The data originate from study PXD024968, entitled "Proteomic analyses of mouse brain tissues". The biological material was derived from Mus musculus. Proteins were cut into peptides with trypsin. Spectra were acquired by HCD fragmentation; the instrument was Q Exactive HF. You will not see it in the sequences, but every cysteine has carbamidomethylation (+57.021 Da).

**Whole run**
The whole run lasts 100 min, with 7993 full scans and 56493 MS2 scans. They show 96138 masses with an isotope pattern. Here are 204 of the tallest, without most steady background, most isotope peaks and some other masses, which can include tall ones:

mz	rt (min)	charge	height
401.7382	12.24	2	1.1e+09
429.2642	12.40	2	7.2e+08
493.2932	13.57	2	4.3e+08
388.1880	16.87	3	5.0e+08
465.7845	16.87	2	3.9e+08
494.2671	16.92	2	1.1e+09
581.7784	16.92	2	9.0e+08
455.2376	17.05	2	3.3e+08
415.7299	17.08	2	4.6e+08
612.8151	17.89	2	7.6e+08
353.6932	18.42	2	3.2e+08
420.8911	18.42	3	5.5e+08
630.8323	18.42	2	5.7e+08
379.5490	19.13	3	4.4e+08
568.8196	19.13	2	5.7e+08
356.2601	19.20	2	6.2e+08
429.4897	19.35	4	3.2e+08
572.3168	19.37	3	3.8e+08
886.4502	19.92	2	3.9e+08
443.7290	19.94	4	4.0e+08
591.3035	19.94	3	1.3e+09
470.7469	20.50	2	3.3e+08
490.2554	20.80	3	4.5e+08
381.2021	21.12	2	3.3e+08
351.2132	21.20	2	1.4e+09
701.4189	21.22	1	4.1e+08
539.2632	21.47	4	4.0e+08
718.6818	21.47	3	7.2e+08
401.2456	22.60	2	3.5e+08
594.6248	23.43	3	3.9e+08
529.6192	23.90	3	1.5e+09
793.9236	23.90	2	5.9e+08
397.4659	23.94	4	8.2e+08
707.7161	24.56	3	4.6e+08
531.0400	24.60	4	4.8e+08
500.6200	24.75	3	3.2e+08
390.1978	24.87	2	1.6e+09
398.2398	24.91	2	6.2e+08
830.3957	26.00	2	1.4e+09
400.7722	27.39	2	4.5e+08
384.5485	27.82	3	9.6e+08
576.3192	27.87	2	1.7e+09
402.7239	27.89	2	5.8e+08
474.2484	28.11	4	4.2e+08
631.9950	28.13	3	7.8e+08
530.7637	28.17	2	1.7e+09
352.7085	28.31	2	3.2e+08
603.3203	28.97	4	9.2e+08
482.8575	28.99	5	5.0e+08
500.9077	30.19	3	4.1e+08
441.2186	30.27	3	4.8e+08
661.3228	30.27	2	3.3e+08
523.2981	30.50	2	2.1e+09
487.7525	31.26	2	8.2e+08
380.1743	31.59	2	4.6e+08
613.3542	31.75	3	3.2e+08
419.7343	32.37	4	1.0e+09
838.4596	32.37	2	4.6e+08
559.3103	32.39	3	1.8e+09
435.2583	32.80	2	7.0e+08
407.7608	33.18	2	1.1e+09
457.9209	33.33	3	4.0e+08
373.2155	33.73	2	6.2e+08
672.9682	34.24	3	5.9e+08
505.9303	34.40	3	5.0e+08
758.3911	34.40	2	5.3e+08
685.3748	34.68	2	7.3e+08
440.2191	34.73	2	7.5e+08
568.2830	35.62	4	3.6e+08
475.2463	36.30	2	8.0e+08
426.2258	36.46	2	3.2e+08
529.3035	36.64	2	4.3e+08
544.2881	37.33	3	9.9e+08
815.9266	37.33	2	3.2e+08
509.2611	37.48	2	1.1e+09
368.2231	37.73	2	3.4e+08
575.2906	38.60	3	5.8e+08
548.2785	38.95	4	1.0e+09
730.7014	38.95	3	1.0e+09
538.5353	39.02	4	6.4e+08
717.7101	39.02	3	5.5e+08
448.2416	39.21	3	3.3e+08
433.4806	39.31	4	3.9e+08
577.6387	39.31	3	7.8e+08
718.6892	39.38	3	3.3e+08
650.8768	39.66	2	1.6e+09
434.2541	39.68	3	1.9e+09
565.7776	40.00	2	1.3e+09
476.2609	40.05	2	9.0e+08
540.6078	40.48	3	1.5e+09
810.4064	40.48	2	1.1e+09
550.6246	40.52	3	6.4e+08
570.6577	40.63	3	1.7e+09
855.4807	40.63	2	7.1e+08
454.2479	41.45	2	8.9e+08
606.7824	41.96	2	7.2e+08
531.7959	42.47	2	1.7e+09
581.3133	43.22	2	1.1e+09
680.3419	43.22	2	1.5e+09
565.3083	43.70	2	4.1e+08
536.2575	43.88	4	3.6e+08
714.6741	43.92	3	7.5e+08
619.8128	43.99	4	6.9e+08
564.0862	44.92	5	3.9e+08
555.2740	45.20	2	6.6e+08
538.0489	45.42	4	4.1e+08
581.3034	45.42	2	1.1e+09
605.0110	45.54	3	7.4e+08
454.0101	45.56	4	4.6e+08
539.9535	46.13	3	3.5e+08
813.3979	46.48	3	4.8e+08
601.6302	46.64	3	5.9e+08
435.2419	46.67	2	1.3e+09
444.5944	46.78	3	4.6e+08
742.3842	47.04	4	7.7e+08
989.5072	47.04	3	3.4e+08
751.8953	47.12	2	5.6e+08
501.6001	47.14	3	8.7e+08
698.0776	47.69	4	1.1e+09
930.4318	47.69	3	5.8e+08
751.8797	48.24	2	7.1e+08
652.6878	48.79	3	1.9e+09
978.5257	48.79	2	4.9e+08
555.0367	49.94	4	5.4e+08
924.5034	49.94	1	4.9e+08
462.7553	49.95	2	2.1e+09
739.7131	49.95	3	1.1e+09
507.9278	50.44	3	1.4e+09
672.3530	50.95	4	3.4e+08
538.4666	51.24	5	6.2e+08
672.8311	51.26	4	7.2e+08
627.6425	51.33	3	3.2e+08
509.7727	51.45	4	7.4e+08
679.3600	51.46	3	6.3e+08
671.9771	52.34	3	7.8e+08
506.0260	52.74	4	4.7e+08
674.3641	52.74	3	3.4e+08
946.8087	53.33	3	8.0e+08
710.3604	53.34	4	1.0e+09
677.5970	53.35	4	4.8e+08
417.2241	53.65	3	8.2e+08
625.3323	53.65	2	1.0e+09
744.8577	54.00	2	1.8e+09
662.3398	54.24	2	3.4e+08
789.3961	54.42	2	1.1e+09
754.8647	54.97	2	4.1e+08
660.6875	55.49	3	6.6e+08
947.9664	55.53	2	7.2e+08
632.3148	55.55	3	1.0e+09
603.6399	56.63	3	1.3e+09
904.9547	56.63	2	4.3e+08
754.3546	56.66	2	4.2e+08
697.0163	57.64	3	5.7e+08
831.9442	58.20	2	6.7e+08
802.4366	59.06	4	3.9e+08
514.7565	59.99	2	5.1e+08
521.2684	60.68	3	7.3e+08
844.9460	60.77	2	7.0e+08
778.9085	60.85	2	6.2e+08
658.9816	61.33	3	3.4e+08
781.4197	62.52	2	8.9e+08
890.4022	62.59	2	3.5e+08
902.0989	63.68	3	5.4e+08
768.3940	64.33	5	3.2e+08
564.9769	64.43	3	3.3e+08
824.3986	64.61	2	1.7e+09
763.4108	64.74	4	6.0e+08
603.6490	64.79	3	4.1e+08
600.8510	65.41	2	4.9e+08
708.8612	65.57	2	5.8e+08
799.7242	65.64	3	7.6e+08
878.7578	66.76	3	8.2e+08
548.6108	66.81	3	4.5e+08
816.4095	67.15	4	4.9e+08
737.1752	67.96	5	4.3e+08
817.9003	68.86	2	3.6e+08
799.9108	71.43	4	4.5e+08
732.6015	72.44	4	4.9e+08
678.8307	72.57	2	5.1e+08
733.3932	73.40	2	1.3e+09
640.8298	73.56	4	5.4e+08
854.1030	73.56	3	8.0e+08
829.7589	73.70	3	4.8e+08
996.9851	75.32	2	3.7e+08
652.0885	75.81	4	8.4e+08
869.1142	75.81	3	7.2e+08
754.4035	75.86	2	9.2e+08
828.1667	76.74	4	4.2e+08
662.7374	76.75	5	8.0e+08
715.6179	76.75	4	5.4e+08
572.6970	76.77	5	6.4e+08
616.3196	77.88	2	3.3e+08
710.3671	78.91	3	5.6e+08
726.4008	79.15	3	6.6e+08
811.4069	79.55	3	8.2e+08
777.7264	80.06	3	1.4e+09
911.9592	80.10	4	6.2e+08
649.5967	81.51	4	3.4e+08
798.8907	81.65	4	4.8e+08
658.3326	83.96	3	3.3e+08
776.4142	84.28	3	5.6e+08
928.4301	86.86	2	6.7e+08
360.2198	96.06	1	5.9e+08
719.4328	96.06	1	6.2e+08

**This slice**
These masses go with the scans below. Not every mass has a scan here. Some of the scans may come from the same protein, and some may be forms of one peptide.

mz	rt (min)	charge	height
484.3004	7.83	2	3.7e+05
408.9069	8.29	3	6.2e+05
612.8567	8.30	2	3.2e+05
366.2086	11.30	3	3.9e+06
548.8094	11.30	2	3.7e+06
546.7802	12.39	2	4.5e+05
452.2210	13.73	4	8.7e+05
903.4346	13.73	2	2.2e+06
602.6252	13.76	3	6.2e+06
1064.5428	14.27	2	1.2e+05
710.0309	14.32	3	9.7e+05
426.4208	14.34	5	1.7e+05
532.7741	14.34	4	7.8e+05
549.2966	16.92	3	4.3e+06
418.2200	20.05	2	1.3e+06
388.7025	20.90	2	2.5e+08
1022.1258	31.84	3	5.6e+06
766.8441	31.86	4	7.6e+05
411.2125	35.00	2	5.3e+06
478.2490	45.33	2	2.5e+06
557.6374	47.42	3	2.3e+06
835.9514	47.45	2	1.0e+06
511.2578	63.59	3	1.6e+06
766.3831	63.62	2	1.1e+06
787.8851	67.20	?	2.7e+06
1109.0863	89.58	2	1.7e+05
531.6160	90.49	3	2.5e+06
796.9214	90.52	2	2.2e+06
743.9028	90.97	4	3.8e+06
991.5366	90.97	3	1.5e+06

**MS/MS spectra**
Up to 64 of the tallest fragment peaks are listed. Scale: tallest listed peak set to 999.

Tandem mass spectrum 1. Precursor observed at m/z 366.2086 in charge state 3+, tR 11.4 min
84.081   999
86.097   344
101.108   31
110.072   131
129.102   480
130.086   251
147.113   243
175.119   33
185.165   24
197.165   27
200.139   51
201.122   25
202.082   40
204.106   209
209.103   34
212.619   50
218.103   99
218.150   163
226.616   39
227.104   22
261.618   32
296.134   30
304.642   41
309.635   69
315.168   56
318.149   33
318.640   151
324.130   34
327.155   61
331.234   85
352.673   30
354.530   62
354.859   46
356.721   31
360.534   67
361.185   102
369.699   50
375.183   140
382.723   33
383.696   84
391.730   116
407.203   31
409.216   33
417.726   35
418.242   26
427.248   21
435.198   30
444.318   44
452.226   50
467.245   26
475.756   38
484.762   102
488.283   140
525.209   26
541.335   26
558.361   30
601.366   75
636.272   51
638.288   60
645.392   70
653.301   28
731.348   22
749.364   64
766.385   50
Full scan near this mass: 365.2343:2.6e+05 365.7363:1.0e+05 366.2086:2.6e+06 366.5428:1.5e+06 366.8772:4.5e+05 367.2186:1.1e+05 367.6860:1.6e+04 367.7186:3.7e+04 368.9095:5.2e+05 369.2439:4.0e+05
Top hit: KDAHSNLLAK
Assignment confidence: high
Other candidates: n/a
Identified fragments:
84.081  Imm-K-NH3
129.102  y1-H2O
86.097  Imm-L/I
130.086  y1-NH3
147.113  y1
218.150  y2
318.640  b6-NH3^2+
375.183  b7-NH3^2+
110.072  Imm-H
391.730  y7^2+
484.762  y9^2+
218.103  b4-NH3^2+
331.234  y3
383.696  b7^2+
645.392  y6
360.534  parent-NH3^3+
749.364  b7-NH3
327.155  b6^2+
315.168  b3
636.272  b6-NH3
200.139  y2-H2O
766.385  b7
452.226  b4
444.318  y4
202.082  int SN
226.616  b4^2+
475.756  b9^2+
324.130  int DAH
209.103  int AH
318.149  b6-H2O^2+
382.723  y7-H2O^2+
261.618  b5-NH3^2+
101.108  a1
296.134  int AHS
558.361  y5
435.198  b4-NH3
653.301  b6
418.242  y8-H2O^2+
541.335  y5-NH3
467.245  b9-NH3^2+
201.122  y2-NH3
227.104  b2-NH3
427.248  y8^2+

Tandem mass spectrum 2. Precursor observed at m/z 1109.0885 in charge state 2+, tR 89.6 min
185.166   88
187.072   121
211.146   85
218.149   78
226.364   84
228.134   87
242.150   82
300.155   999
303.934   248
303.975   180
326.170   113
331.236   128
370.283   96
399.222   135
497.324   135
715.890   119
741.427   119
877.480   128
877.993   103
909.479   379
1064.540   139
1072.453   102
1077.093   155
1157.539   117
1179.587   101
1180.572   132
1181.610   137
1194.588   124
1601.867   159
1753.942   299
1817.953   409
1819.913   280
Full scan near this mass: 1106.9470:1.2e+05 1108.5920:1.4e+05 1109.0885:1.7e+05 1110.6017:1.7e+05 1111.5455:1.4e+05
Top hit: GELVPLDTVLDM(+15.99)LRDAMLAK isolated at M+1
Assignment confidence: low
Other candidates: GELVPLDTVLDMLRDAM(+15.99)LAK isolated at M+1 [very low]
Localization is not certain.
Identified fragments under the best match:
300.155  b3
1817.953  y16
909.479  y16^2+
1753.942  y16-CH4SO
399.222  b4
877.480  y16-CH4SO^2+
331.236  y3
187.072  b2
326.170  int PLD
1179.587  y10
211.146  int PL
218.149  y2

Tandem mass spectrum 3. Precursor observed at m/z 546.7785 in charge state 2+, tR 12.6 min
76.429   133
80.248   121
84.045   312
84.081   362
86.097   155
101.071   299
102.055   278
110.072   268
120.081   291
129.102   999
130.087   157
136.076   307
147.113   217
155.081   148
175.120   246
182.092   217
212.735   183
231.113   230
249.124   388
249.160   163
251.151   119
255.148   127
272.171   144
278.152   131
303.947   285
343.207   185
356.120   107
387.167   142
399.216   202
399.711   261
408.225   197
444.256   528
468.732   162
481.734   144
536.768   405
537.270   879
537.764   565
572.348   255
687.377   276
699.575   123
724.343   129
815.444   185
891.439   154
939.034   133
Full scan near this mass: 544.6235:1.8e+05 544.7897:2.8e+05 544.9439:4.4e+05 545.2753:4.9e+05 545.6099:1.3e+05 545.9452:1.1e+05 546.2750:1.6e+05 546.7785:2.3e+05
Top hit: EFQDKTAPR isolated at M+1
Assignment confidence: high
Other candidates: n/a
Identified fragments:
537.270  parent-H2O^2+
537.764  parent-NH3^2+
444.256  y4
249.124  a2
84.081  Imm-K-NH3
84.045  Imm-E-H2O
101.071  Imm-Q
120.081  Imm-F
102.055  a1
687.377  y6
399.711  y7-NH3^2+
572.348  y5
175.120  y1
399.216  y7-H2O^2+
408.225  y7^2+
815.444  y7
343.207  y3
272.171  y2
387.167  b3-H2O
255.148  y2-NH3

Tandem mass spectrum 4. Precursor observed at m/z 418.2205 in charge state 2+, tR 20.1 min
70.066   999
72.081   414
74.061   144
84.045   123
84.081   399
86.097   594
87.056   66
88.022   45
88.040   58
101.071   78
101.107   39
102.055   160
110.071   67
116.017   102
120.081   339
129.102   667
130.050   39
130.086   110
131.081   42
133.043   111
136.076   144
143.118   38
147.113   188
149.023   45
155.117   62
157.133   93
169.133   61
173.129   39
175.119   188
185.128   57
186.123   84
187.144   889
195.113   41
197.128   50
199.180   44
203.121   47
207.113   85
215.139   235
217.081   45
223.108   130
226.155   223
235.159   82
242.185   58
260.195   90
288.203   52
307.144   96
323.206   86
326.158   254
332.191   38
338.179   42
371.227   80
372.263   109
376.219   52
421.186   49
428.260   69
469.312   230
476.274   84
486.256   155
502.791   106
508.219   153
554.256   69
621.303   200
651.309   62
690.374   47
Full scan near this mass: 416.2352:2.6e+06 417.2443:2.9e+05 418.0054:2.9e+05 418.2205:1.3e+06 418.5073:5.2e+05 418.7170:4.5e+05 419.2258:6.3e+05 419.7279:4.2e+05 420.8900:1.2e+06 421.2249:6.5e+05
Top hit: TLLSNCK
Assignment confidence: high
Other candidates: n/a
Identified fragments:
187.144  a2
129.102  y1-H2O
86.097  Imm-L/I
84.081  Imm-K-NH3
215.139  b2
621.303  y5
147.113  y1
508.219  y4
74.061  a1
133.043  Imm-C(cam)
130.086  y1-NH3
307.144  y2
87.056  Imm-N
197.128  b2-H2O
421.186  y3
101.107  Imm-K

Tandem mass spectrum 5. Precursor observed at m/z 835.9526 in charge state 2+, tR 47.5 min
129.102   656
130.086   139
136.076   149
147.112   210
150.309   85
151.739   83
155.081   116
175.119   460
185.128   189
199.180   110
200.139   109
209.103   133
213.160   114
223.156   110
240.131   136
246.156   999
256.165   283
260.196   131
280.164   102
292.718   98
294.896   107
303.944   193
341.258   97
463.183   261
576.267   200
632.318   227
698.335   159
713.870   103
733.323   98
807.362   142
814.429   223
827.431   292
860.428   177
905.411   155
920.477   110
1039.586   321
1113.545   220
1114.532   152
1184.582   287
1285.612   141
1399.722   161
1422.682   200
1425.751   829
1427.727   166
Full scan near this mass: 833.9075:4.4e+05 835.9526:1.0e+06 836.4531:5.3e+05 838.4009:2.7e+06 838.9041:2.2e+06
Top hit: LAALTAGGRVEWAEAR
Assignment confidence: fairly high
Other candidates: n/a
Identified fragments:
246.156  y2
1425.751  b14
175.119  y1
1039.586  b11
827.431  parent-NH3^2+
1184.582  y11-NH3
256.165  b3
632.318  y5
1113.545  y10-NH3
185.128  b2
860.428  y7
1285.612  y12-NH3

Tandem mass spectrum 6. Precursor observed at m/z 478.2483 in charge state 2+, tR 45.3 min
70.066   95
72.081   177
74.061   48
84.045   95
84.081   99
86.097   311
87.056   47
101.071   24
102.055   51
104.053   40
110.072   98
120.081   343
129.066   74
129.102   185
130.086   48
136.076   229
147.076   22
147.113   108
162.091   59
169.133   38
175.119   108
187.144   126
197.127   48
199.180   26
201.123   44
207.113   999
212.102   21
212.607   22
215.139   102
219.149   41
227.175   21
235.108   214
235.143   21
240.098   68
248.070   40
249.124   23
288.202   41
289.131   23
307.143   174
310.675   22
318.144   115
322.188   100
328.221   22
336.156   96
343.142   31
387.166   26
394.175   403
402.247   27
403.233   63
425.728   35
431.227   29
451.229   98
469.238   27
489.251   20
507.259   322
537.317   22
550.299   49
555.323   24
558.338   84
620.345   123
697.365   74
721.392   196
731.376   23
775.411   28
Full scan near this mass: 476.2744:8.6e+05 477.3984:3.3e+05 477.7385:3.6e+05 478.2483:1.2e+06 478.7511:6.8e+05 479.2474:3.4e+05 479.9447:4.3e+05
Top hit: SFTLISCK
Assignment confidence: high
Other candidates: n/a
Identified fragments:
207.113  a2
394.175  y3
120.081  Imm-F
507.259  y4
86.097  Imm-L/I
235.108  b2
721.392  y6
129.102  y1-H2O
307.143  y2
187.144  int TL-CO
620.345  y5
318.144  b3-H2O
147.113  y1
215.139  int TL
84.081  Imm-K-NH3
336.156  b3
74.061  Imm-T
130.086  y1-NH3
197.127  int TL-H2O
201.123  int IS
248.070  int SC
425.728  y7-H2O^2+
431.227  b4-H2O
199.180  int LI-CO
289.131  y2-H2O
249.124  int FT
328.221  int TLI
310.675  y5^2+
227.175  int LI
489.251  y4-H2O

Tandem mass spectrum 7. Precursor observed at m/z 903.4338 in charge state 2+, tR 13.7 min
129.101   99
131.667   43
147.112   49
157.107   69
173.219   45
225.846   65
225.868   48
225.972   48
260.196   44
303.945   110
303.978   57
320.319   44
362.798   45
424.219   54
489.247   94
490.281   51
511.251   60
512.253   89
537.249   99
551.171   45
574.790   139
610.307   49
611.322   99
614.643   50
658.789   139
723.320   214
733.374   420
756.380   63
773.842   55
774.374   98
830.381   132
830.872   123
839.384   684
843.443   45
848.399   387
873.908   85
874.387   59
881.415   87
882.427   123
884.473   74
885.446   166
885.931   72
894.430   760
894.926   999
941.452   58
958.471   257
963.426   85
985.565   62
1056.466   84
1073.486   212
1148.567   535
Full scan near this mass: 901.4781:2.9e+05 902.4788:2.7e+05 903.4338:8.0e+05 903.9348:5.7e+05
Top hit: RGETSGRVDDNEETIK
Assignment confidence: fairly high
Other candidates: n/a
Identified fragments:
894.926  parent-NH3^2+
894.430  parent-H2O^2+
733.374  y6
848.399  y7
958.471  b9
723.320  b13^2+
1073.486  b10
658.789  b12^2+
830.381  b15^2+
129.101  y1-H2O
537.249  b10^2+
963.426  y8
1056.466  b10-NH3
941.452  b9-NH3
773.842  b14^2+
490.281  y4
147.112  y1
843.443  b8
260.196  y2

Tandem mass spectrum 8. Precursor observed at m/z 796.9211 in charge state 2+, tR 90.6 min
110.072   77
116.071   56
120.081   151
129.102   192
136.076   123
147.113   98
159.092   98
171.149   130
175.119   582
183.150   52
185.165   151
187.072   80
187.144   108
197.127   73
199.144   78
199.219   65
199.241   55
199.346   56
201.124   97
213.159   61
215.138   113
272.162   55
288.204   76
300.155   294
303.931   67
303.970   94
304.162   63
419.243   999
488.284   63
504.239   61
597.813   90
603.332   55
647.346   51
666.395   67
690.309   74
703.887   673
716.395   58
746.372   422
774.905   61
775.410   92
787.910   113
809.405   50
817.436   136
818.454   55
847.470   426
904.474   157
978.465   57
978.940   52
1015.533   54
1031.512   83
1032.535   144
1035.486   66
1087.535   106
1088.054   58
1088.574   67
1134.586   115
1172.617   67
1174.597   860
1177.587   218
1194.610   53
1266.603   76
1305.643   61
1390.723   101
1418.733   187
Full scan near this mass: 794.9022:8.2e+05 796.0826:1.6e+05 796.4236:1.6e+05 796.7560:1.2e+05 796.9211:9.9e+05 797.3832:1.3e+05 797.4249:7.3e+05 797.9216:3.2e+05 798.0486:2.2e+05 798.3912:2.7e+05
Top hit: GELVPLDTVLDMLR, carrying a sodium ion in place of a proton (+21.982 Da) at an undetermined site
Assignment confidence: fairly high
Other candidates: n/a
Identified fragments:
419.243  y3
1174.597  b11
703.887  y12^2+
175.119  y1
847.470  y7
746.372  b7
300.155  b3
1177.587  y10-NH3
1418.733  b13
185.165  int LV-CO
787.910  parent-H2O^2+
1390.723  a13
201.124  int TV
597.813  y10^2+
187.072  b2
288.204  y2
197.127  int VP
213.159  int LV
1305.643  b12
272.162  a3
1194.610  y10
647.346  y5

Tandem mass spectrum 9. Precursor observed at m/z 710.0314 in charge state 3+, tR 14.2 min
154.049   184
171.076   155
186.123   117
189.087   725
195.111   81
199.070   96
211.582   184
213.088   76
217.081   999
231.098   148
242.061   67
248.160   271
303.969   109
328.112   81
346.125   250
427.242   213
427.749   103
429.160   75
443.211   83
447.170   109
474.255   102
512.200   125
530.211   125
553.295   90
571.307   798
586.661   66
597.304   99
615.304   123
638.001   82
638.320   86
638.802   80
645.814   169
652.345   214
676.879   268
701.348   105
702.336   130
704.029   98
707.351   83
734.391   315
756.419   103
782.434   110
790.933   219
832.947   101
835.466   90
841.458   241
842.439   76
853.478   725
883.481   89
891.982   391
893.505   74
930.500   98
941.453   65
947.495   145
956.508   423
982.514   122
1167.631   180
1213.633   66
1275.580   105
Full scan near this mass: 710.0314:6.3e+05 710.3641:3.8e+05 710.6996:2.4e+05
Top hit: SEETTIDGKGKEPGKPPETK
Assignment confidence: high
Other candidates: n/a
Identified fragments:
217.081  b2
571.307  y5
189.087  a2
853.478  y8
956.508  y18^2+
891.982  y17^2+
734.391  y14^2+
248.160  y2
676.879  y13^2+
346.125  b3
841.458  y16^2+
790.933  y15^2+
427.242  y8^2+
1167.631  y11
231.098  int ET
947.495  y18-H2O^2+
530.211  b5-H2O
982.514  y9
186.123  int GK
447.170  b4
756.419  y7
474.255  y4
832.947  y16-NH3^2+
704.029  parent-H2O^3+
199.070  b2-H2O
553.295  y5-H2O
835.466  y8-H2O
638.001  y18^3+
328.112  b3-H2O
195.111  int PP
213.088  int ET-H2O
429.160  b4-H2O

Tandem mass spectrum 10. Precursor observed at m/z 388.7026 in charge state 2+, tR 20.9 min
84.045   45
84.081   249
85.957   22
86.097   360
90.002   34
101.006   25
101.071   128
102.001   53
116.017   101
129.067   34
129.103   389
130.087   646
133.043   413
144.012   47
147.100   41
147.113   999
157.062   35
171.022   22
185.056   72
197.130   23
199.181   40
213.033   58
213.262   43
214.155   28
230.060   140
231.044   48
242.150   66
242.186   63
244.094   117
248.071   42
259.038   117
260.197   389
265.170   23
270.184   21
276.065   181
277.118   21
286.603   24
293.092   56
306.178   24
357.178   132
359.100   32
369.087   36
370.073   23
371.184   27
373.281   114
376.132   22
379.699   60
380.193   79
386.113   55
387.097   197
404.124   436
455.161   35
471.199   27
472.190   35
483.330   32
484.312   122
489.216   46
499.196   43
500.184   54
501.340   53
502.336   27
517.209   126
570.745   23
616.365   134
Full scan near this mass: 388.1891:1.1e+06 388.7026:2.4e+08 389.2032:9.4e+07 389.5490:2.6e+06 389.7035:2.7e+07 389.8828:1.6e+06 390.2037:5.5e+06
Top hit: unassigned

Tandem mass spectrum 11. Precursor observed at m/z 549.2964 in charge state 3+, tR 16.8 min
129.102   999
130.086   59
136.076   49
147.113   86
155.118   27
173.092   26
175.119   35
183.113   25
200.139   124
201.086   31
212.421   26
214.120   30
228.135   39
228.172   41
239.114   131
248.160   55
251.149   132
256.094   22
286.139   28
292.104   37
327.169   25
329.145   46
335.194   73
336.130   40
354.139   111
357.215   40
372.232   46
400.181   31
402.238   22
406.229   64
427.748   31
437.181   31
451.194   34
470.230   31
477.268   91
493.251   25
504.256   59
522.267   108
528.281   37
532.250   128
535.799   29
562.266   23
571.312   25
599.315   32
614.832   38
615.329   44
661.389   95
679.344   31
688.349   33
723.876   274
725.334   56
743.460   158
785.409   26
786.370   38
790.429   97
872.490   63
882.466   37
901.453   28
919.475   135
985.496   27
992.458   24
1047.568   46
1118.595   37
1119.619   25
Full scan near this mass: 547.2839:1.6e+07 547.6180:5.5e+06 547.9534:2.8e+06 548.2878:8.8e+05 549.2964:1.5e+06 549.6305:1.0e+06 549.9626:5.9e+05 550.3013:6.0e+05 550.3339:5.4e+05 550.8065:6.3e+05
Top hit: AKAEQAKEEIAAASTK
Assignment confidence: high
Other candidates: n/a
Identified fragments:
129.102  y1-H2O
723.876  y14^2+
919.475  y9
200.139  b2
790.429  y8
661.389  y7
477.268  y5
147.113  y1
335.194  y3
406.229  y4
130.086  y1-NH3
248.160  y2
1047.568  y10
329.145  int AEQ
615.329  y12-NH3^2+
614.832  y12-H2O^2+
528.281  b5
599.315  b6
400.181  int AEQA
214.120  int AAA
985.496  b9
183.113  b2-NH3
493.251  b9^2+

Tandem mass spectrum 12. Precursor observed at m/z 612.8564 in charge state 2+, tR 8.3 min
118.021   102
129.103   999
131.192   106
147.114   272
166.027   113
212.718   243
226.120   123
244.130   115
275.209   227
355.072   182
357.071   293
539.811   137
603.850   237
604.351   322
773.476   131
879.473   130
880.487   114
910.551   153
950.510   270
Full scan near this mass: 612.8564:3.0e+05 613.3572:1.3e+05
Top hit: KDAHSNLLAKK
Assignment confidence: high
Other candidates: n/a
Identified fragments:
129.103  y1-H2O
604.351  parent-NH3^2+
147.114  y1
950.510  b9
603.850  parent-H2O^2+
275.209  y2
910.551  y8
539.811  b10^2+
879.473  b8
226.120  b2-H2O
244.130  b2

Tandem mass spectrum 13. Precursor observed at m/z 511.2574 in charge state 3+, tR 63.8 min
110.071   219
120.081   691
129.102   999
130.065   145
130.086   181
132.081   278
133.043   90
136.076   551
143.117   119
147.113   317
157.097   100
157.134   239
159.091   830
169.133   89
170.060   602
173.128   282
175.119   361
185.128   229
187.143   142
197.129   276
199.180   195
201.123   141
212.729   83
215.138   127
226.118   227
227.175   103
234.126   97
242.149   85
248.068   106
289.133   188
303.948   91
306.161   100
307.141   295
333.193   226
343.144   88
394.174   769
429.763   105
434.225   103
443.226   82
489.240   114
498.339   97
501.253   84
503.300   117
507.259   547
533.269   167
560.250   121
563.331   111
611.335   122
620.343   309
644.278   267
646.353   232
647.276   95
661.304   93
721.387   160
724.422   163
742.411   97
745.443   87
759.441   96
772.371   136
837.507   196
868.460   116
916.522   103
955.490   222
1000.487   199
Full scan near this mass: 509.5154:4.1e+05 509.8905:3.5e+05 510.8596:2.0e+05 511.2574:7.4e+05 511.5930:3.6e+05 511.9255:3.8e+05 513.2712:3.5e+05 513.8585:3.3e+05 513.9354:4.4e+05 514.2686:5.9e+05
Compared with scan 6, the neutral mass is about 576.27 Da heavier. Recurring here: scan 6's y1, y2, y3, y4, y5 and y6.
Top hit: WFDKSFTLISCK
Assignment confidence: high
Other candidates: n/a
Identified fragments:
129.102  y1-H2O
159.091  Imm-W
394.174  y3
120.081  Imm-F
507.259  y4
147.113  y1
620.343  y5
307.141  y2
955.490  y8
289.133  y2-H2O
130.086  y1-NH3
721.387  y6
560.250  b4-NH3
868.460  y7
306.161  a2
647.276  b5-NH3
133.043  Imm-C(cam)

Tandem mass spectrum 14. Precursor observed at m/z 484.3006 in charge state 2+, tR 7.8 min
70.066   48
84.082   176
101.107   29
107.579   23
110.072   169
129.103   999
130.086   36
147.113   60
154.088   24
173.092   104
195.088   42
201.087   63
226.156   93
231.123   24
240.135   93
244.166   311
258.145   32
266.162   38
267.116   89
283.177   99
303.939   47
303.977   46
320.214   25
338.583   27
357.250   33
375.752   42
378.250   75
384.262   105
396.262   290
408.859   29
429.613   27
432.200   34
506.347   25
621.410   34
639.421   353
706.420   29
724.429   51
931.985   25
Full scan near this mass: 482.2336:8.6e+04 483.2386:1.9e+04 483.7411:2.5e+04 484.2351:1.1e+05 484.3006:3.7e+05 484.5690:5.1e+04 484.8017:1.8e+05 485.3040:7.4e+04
Top hit: AEKPGKIPK
Assignment confidence: high
Other candidates: n/a
Identified fragments:
129.103  y1-H2O
639.421  y6
244.166  y2
396.262  int PGKI
84.082  Imm-K-NH3
384.262  y7^2+
173.092  a2
283.177  int KPG
226.156  y2-H2O
201.087  b2
147.113  y1
70.066  Imm-P
375.752  y7-NH3^2+
130.086  y1-NH3
357.250  y3
101.107  Imm-K
706.420  b7-H2O
320.214  y6^2+

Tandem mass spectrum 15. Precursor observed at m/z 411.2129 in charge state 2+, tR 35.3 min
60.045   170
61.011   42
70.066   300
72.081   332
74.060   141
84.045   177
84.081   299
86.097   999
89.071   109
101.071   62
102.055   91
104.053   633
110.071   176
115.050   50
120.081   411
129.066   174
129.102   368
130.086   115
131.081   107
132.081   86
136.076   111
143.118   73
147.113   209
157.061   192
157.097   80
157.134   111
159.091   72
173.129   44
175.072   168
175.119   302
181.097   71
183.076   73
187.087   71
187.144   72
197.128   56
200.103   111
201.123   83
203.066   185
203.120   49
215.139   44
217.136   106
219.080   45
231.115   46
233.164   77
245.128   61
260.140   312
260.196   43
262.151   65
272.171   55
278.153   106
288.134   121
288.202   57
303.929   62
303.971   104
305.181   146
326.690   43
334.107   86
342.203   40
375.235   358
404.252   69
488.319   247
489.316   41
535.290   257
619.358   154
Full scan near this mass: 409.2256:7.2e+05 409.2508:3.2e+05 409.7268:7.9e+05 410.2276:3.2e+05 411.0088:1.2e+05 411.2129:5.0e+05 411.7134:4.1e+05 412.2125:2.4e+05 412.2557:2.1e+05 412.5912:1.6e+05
Top hit: SDMLLSR
Assignment confidence: high
Other candidates: n/a
Identified fragments:
86.097  Imm-L/I
104.053  Imm-M
375.235  y3
175.119  y1
488.319  y4
203.066  b2
60.045  a1
175.072  a2
619.358  y5
334.107  b3
262.151  y2

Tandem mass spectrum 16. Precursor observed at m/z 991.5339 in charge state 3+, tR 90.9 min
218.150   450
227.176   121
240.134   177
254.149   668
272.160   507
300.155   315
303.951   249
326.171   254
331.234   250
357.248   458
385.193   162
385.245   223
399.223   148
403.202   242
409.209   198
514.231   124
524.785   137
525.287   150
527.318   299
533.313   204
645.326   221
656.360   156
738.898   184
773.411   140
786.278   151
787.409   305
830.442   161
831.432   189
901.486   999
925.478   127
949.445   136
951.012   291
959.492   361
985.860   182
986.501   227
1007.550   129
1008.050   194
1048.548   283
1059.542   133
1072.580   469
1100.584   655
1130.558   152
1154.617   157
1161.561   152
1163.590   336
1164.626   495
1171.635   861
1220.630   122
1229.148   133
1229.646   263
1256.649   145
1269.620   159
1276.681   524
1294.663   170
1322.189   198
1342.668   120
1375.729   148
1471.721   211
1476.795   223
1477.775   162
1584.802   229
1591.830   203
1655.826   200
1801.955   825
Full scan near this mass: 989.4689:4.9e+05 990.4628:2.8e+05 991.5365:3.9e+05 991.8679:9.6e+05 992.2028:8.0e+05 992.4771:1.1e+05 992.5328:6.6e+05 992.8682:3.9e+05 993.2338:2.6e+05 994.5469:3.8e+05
Top hit: LSAIMEKGELVPLDTVLDMLRDAMLAK
Assignment confidence: high
Other candidates: n/a
Identified fragments:
901.486  y16^2+
1171.635  b11
1801.955  y16
254.149  b3-H2O
1100.584  y20^2+
1276.681  y11
272.160  b3
1164.626  y21^2+
1072.580  b10
357.248  a4
218.150  y2
959.492  b9
1163.590  y10
300.155  int GEL
787.409  y7-NH3
951.012  y17^2+
1048.548  y9
1229.646  y22^2+ M+1
326.171  int PLD
331.234  y3
403.202  int SAIM
385.245  b4
1476.795  y13
645.326  b6
533.313  y5
1591.830  y14
1008.050  y18^2+ M+1
738.898  y13^2+
985.860  parent-NH3^3+
1294.663  y23^2+
830.442  b8
1154.617  b11-NH3
525.287  y9^2+ M+1
399.223  int GELV
1375.729  y12
773.411  b7
524.785  y9^2+
1229.148  y22^2+
1007.550  y18^2+
1220.630  b22^2+

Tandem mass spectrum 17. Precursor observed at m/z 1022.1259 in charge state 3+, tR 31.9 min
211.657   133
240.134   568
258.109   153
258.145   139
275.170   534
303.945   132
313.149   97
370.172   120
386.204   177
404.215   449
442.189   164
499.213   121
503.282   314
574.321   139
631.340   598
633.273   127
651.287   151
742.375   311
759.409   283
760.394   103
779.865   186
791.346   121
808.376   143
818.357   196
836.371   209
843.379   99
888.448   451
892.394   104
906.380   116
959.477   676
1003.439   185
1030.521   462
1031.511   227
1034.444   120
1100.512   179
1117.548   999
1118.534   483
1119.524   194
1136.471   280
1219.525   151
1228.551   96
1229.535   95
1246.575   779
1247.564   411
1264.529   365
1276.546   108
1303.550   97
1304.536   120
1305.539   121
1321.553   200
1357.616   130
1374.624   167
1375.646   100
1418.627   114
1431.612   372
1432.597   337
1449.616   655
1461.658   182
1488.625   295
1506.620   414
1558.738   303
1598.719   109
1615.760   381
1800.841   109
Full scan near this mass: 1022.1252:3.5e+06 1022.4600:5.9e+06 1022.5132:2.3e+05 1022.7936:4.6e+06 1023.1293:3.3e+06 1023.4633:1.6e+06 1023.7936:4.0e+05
Top hit: ETPWHGQGQDQGQGPSQESAAEQGAVEKQ
Assignment confidence: high
Other candidates: n/a
Identified fragments:
1117.548  y11
1246.575  y12
959.477  y9
1449.616  b13
631.340  y6
275.170  y2
1030.521  y10
888.448  y8
404.215  y3
1506.620  b14
1615.760  y16
1431.612  b13-H2O
1264.529  b11
1432.597  b13-NH3
503.282  y4
742.375  y7-NH3
1558.738  y15
1488.625  b14-H2O
759.409  y7
1136.471  b10
836.371  b7
1321.553  b12
818.357  b7-H2O
779.865  y15^2+
1003.439  b9-H2O
1461.658  y14
1100.512  y11-NH3
386.204  y3-H2O
1374.624  y13
442.189  int PSQE
258.109  int QE
651.287  b5
808.376  y16^2+
574.321  y5
258.145  y2-NH3
1357.616  y13-NH3
633.273  b5-H2O
1305.539  b12-NH3 M+1
370.172  int QGPS
1304.536  b12-NH3
1800.841  y18
1598.719  y16-NH3
892.394  y18-NH3^2+
313.149  int PSQ
1303.550  b12-H2O

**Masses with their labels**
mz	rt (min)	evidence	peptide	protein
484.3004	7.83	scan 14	AEKPGKIPK	Trdn
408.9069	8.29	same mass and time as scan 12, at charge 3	KDAHSNLLAKK	Nipsnap2
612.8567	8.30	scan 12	KDAHSNLLAKK	Nipsnap2
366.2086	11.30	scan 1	KDAHSNLLAK	Nipsnap2
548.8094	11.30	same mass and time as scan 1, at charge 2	KDAHSNLLAK	Nipsnap2
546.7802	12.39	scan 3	EFQDKTAPR isolated at M+1	Cpt1b
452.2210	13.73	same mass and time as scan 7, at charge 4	RGETSGRVDDNEETIK	Ak1
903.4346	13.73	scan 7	RGETSGRVDDNEETIK	Ak1
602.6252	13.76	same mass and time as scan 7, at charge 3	RGETSGRVDDNEETIK	Ak1
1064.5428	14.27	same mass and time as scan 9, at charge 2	SEETTIDGKGKEPGKPPETK	Trdn
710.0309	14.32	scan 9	SEETTIDGKGKEPGKPPETK	Trdn
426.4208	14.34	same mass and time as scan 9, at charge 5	SEETTIDGKGKEPGKPPETK	Trdn
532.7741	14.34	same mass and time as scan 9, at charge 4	SEETTIDGKGKEPGKPPETK	Trdn
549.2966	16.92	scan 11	AKAEQAKEEIAAASTK	Trdn
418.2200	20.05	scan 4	TLLSNCK	Lrpprc
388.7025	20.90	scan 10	unlabelled	-
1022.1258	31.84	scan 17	ETPWHGQGQDQGQGPSQESAAEQGAVEKQ	Sypl2
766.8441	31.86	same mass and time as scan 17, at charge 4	ETPWHGQGQDQGQGPSQESAAEQGAVEKQ	Sypl2
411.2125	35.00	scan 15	SDMLLSR	Nipsnap2
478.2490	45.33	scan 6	SFTLISCK	Cpt1b
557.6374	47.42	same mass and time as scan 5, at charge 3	LAALTAGGRVEWAEAR	Cpt1b
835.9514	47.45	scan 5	LAALTAGGRVEWAEAR	Cpt1b
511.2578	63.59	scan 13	WFDKSFTLISCK	Cpt1b
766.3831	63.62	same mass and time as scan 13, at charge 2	WFDKSFTLISCK	Cpt1b
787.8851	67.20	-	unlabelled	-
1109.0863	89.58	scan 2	GELVPLDTVLDM(+15.99)LRDAMLAK isolated at M+1 (site uncertain)	Ak1
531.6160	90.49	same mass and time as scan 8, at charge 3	GELVPLDTVLDMLR plus a sodium ion in place of a proton (+21.982 Da), site not determined	Ak1
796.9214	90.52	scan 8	GELVPLDTVLDMLR + a sodium ion in place of a proton (+21.982 Da) (site open)	Ak1
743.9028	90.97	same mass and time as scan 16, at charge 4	LSAIMEKGELVPLDTVLDMLRDAMLAK	Ak1
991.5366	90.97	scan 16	LSAIMEKGELVPLDTVLDMLRDAMLAK	Ak1

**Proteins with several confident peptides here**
- Scans 1, 12 and 15: 3 peptides of Protein NipSnap homolog 2 (Nipsnap2, O55126). These scans cover residues 53-63 and 153-159 of its 281 residues.
- Scans 2, 7, 8 and 16: 4 peptides of Adenylate kinase isoenzyme 1 (Ak1, Q9R0Y5). These scans cover residues 57-83 and 132-147 of its 194 residues.
- Scans 3, 5, 6 and 13: 4 peptides of Carnitine O-palmitoyltransferase 1, muscle isoform (Cpt1b, Q924X2). These scans cover residues 210-218, 381-396 and 452-463 of its 772 residues.
- Scans 9, 11 and 14: 3 peptides of Triadin (Trdn, E9Q9K5). These scans cover residues 335-354, 418-433 and 588-596 of its 693 residues.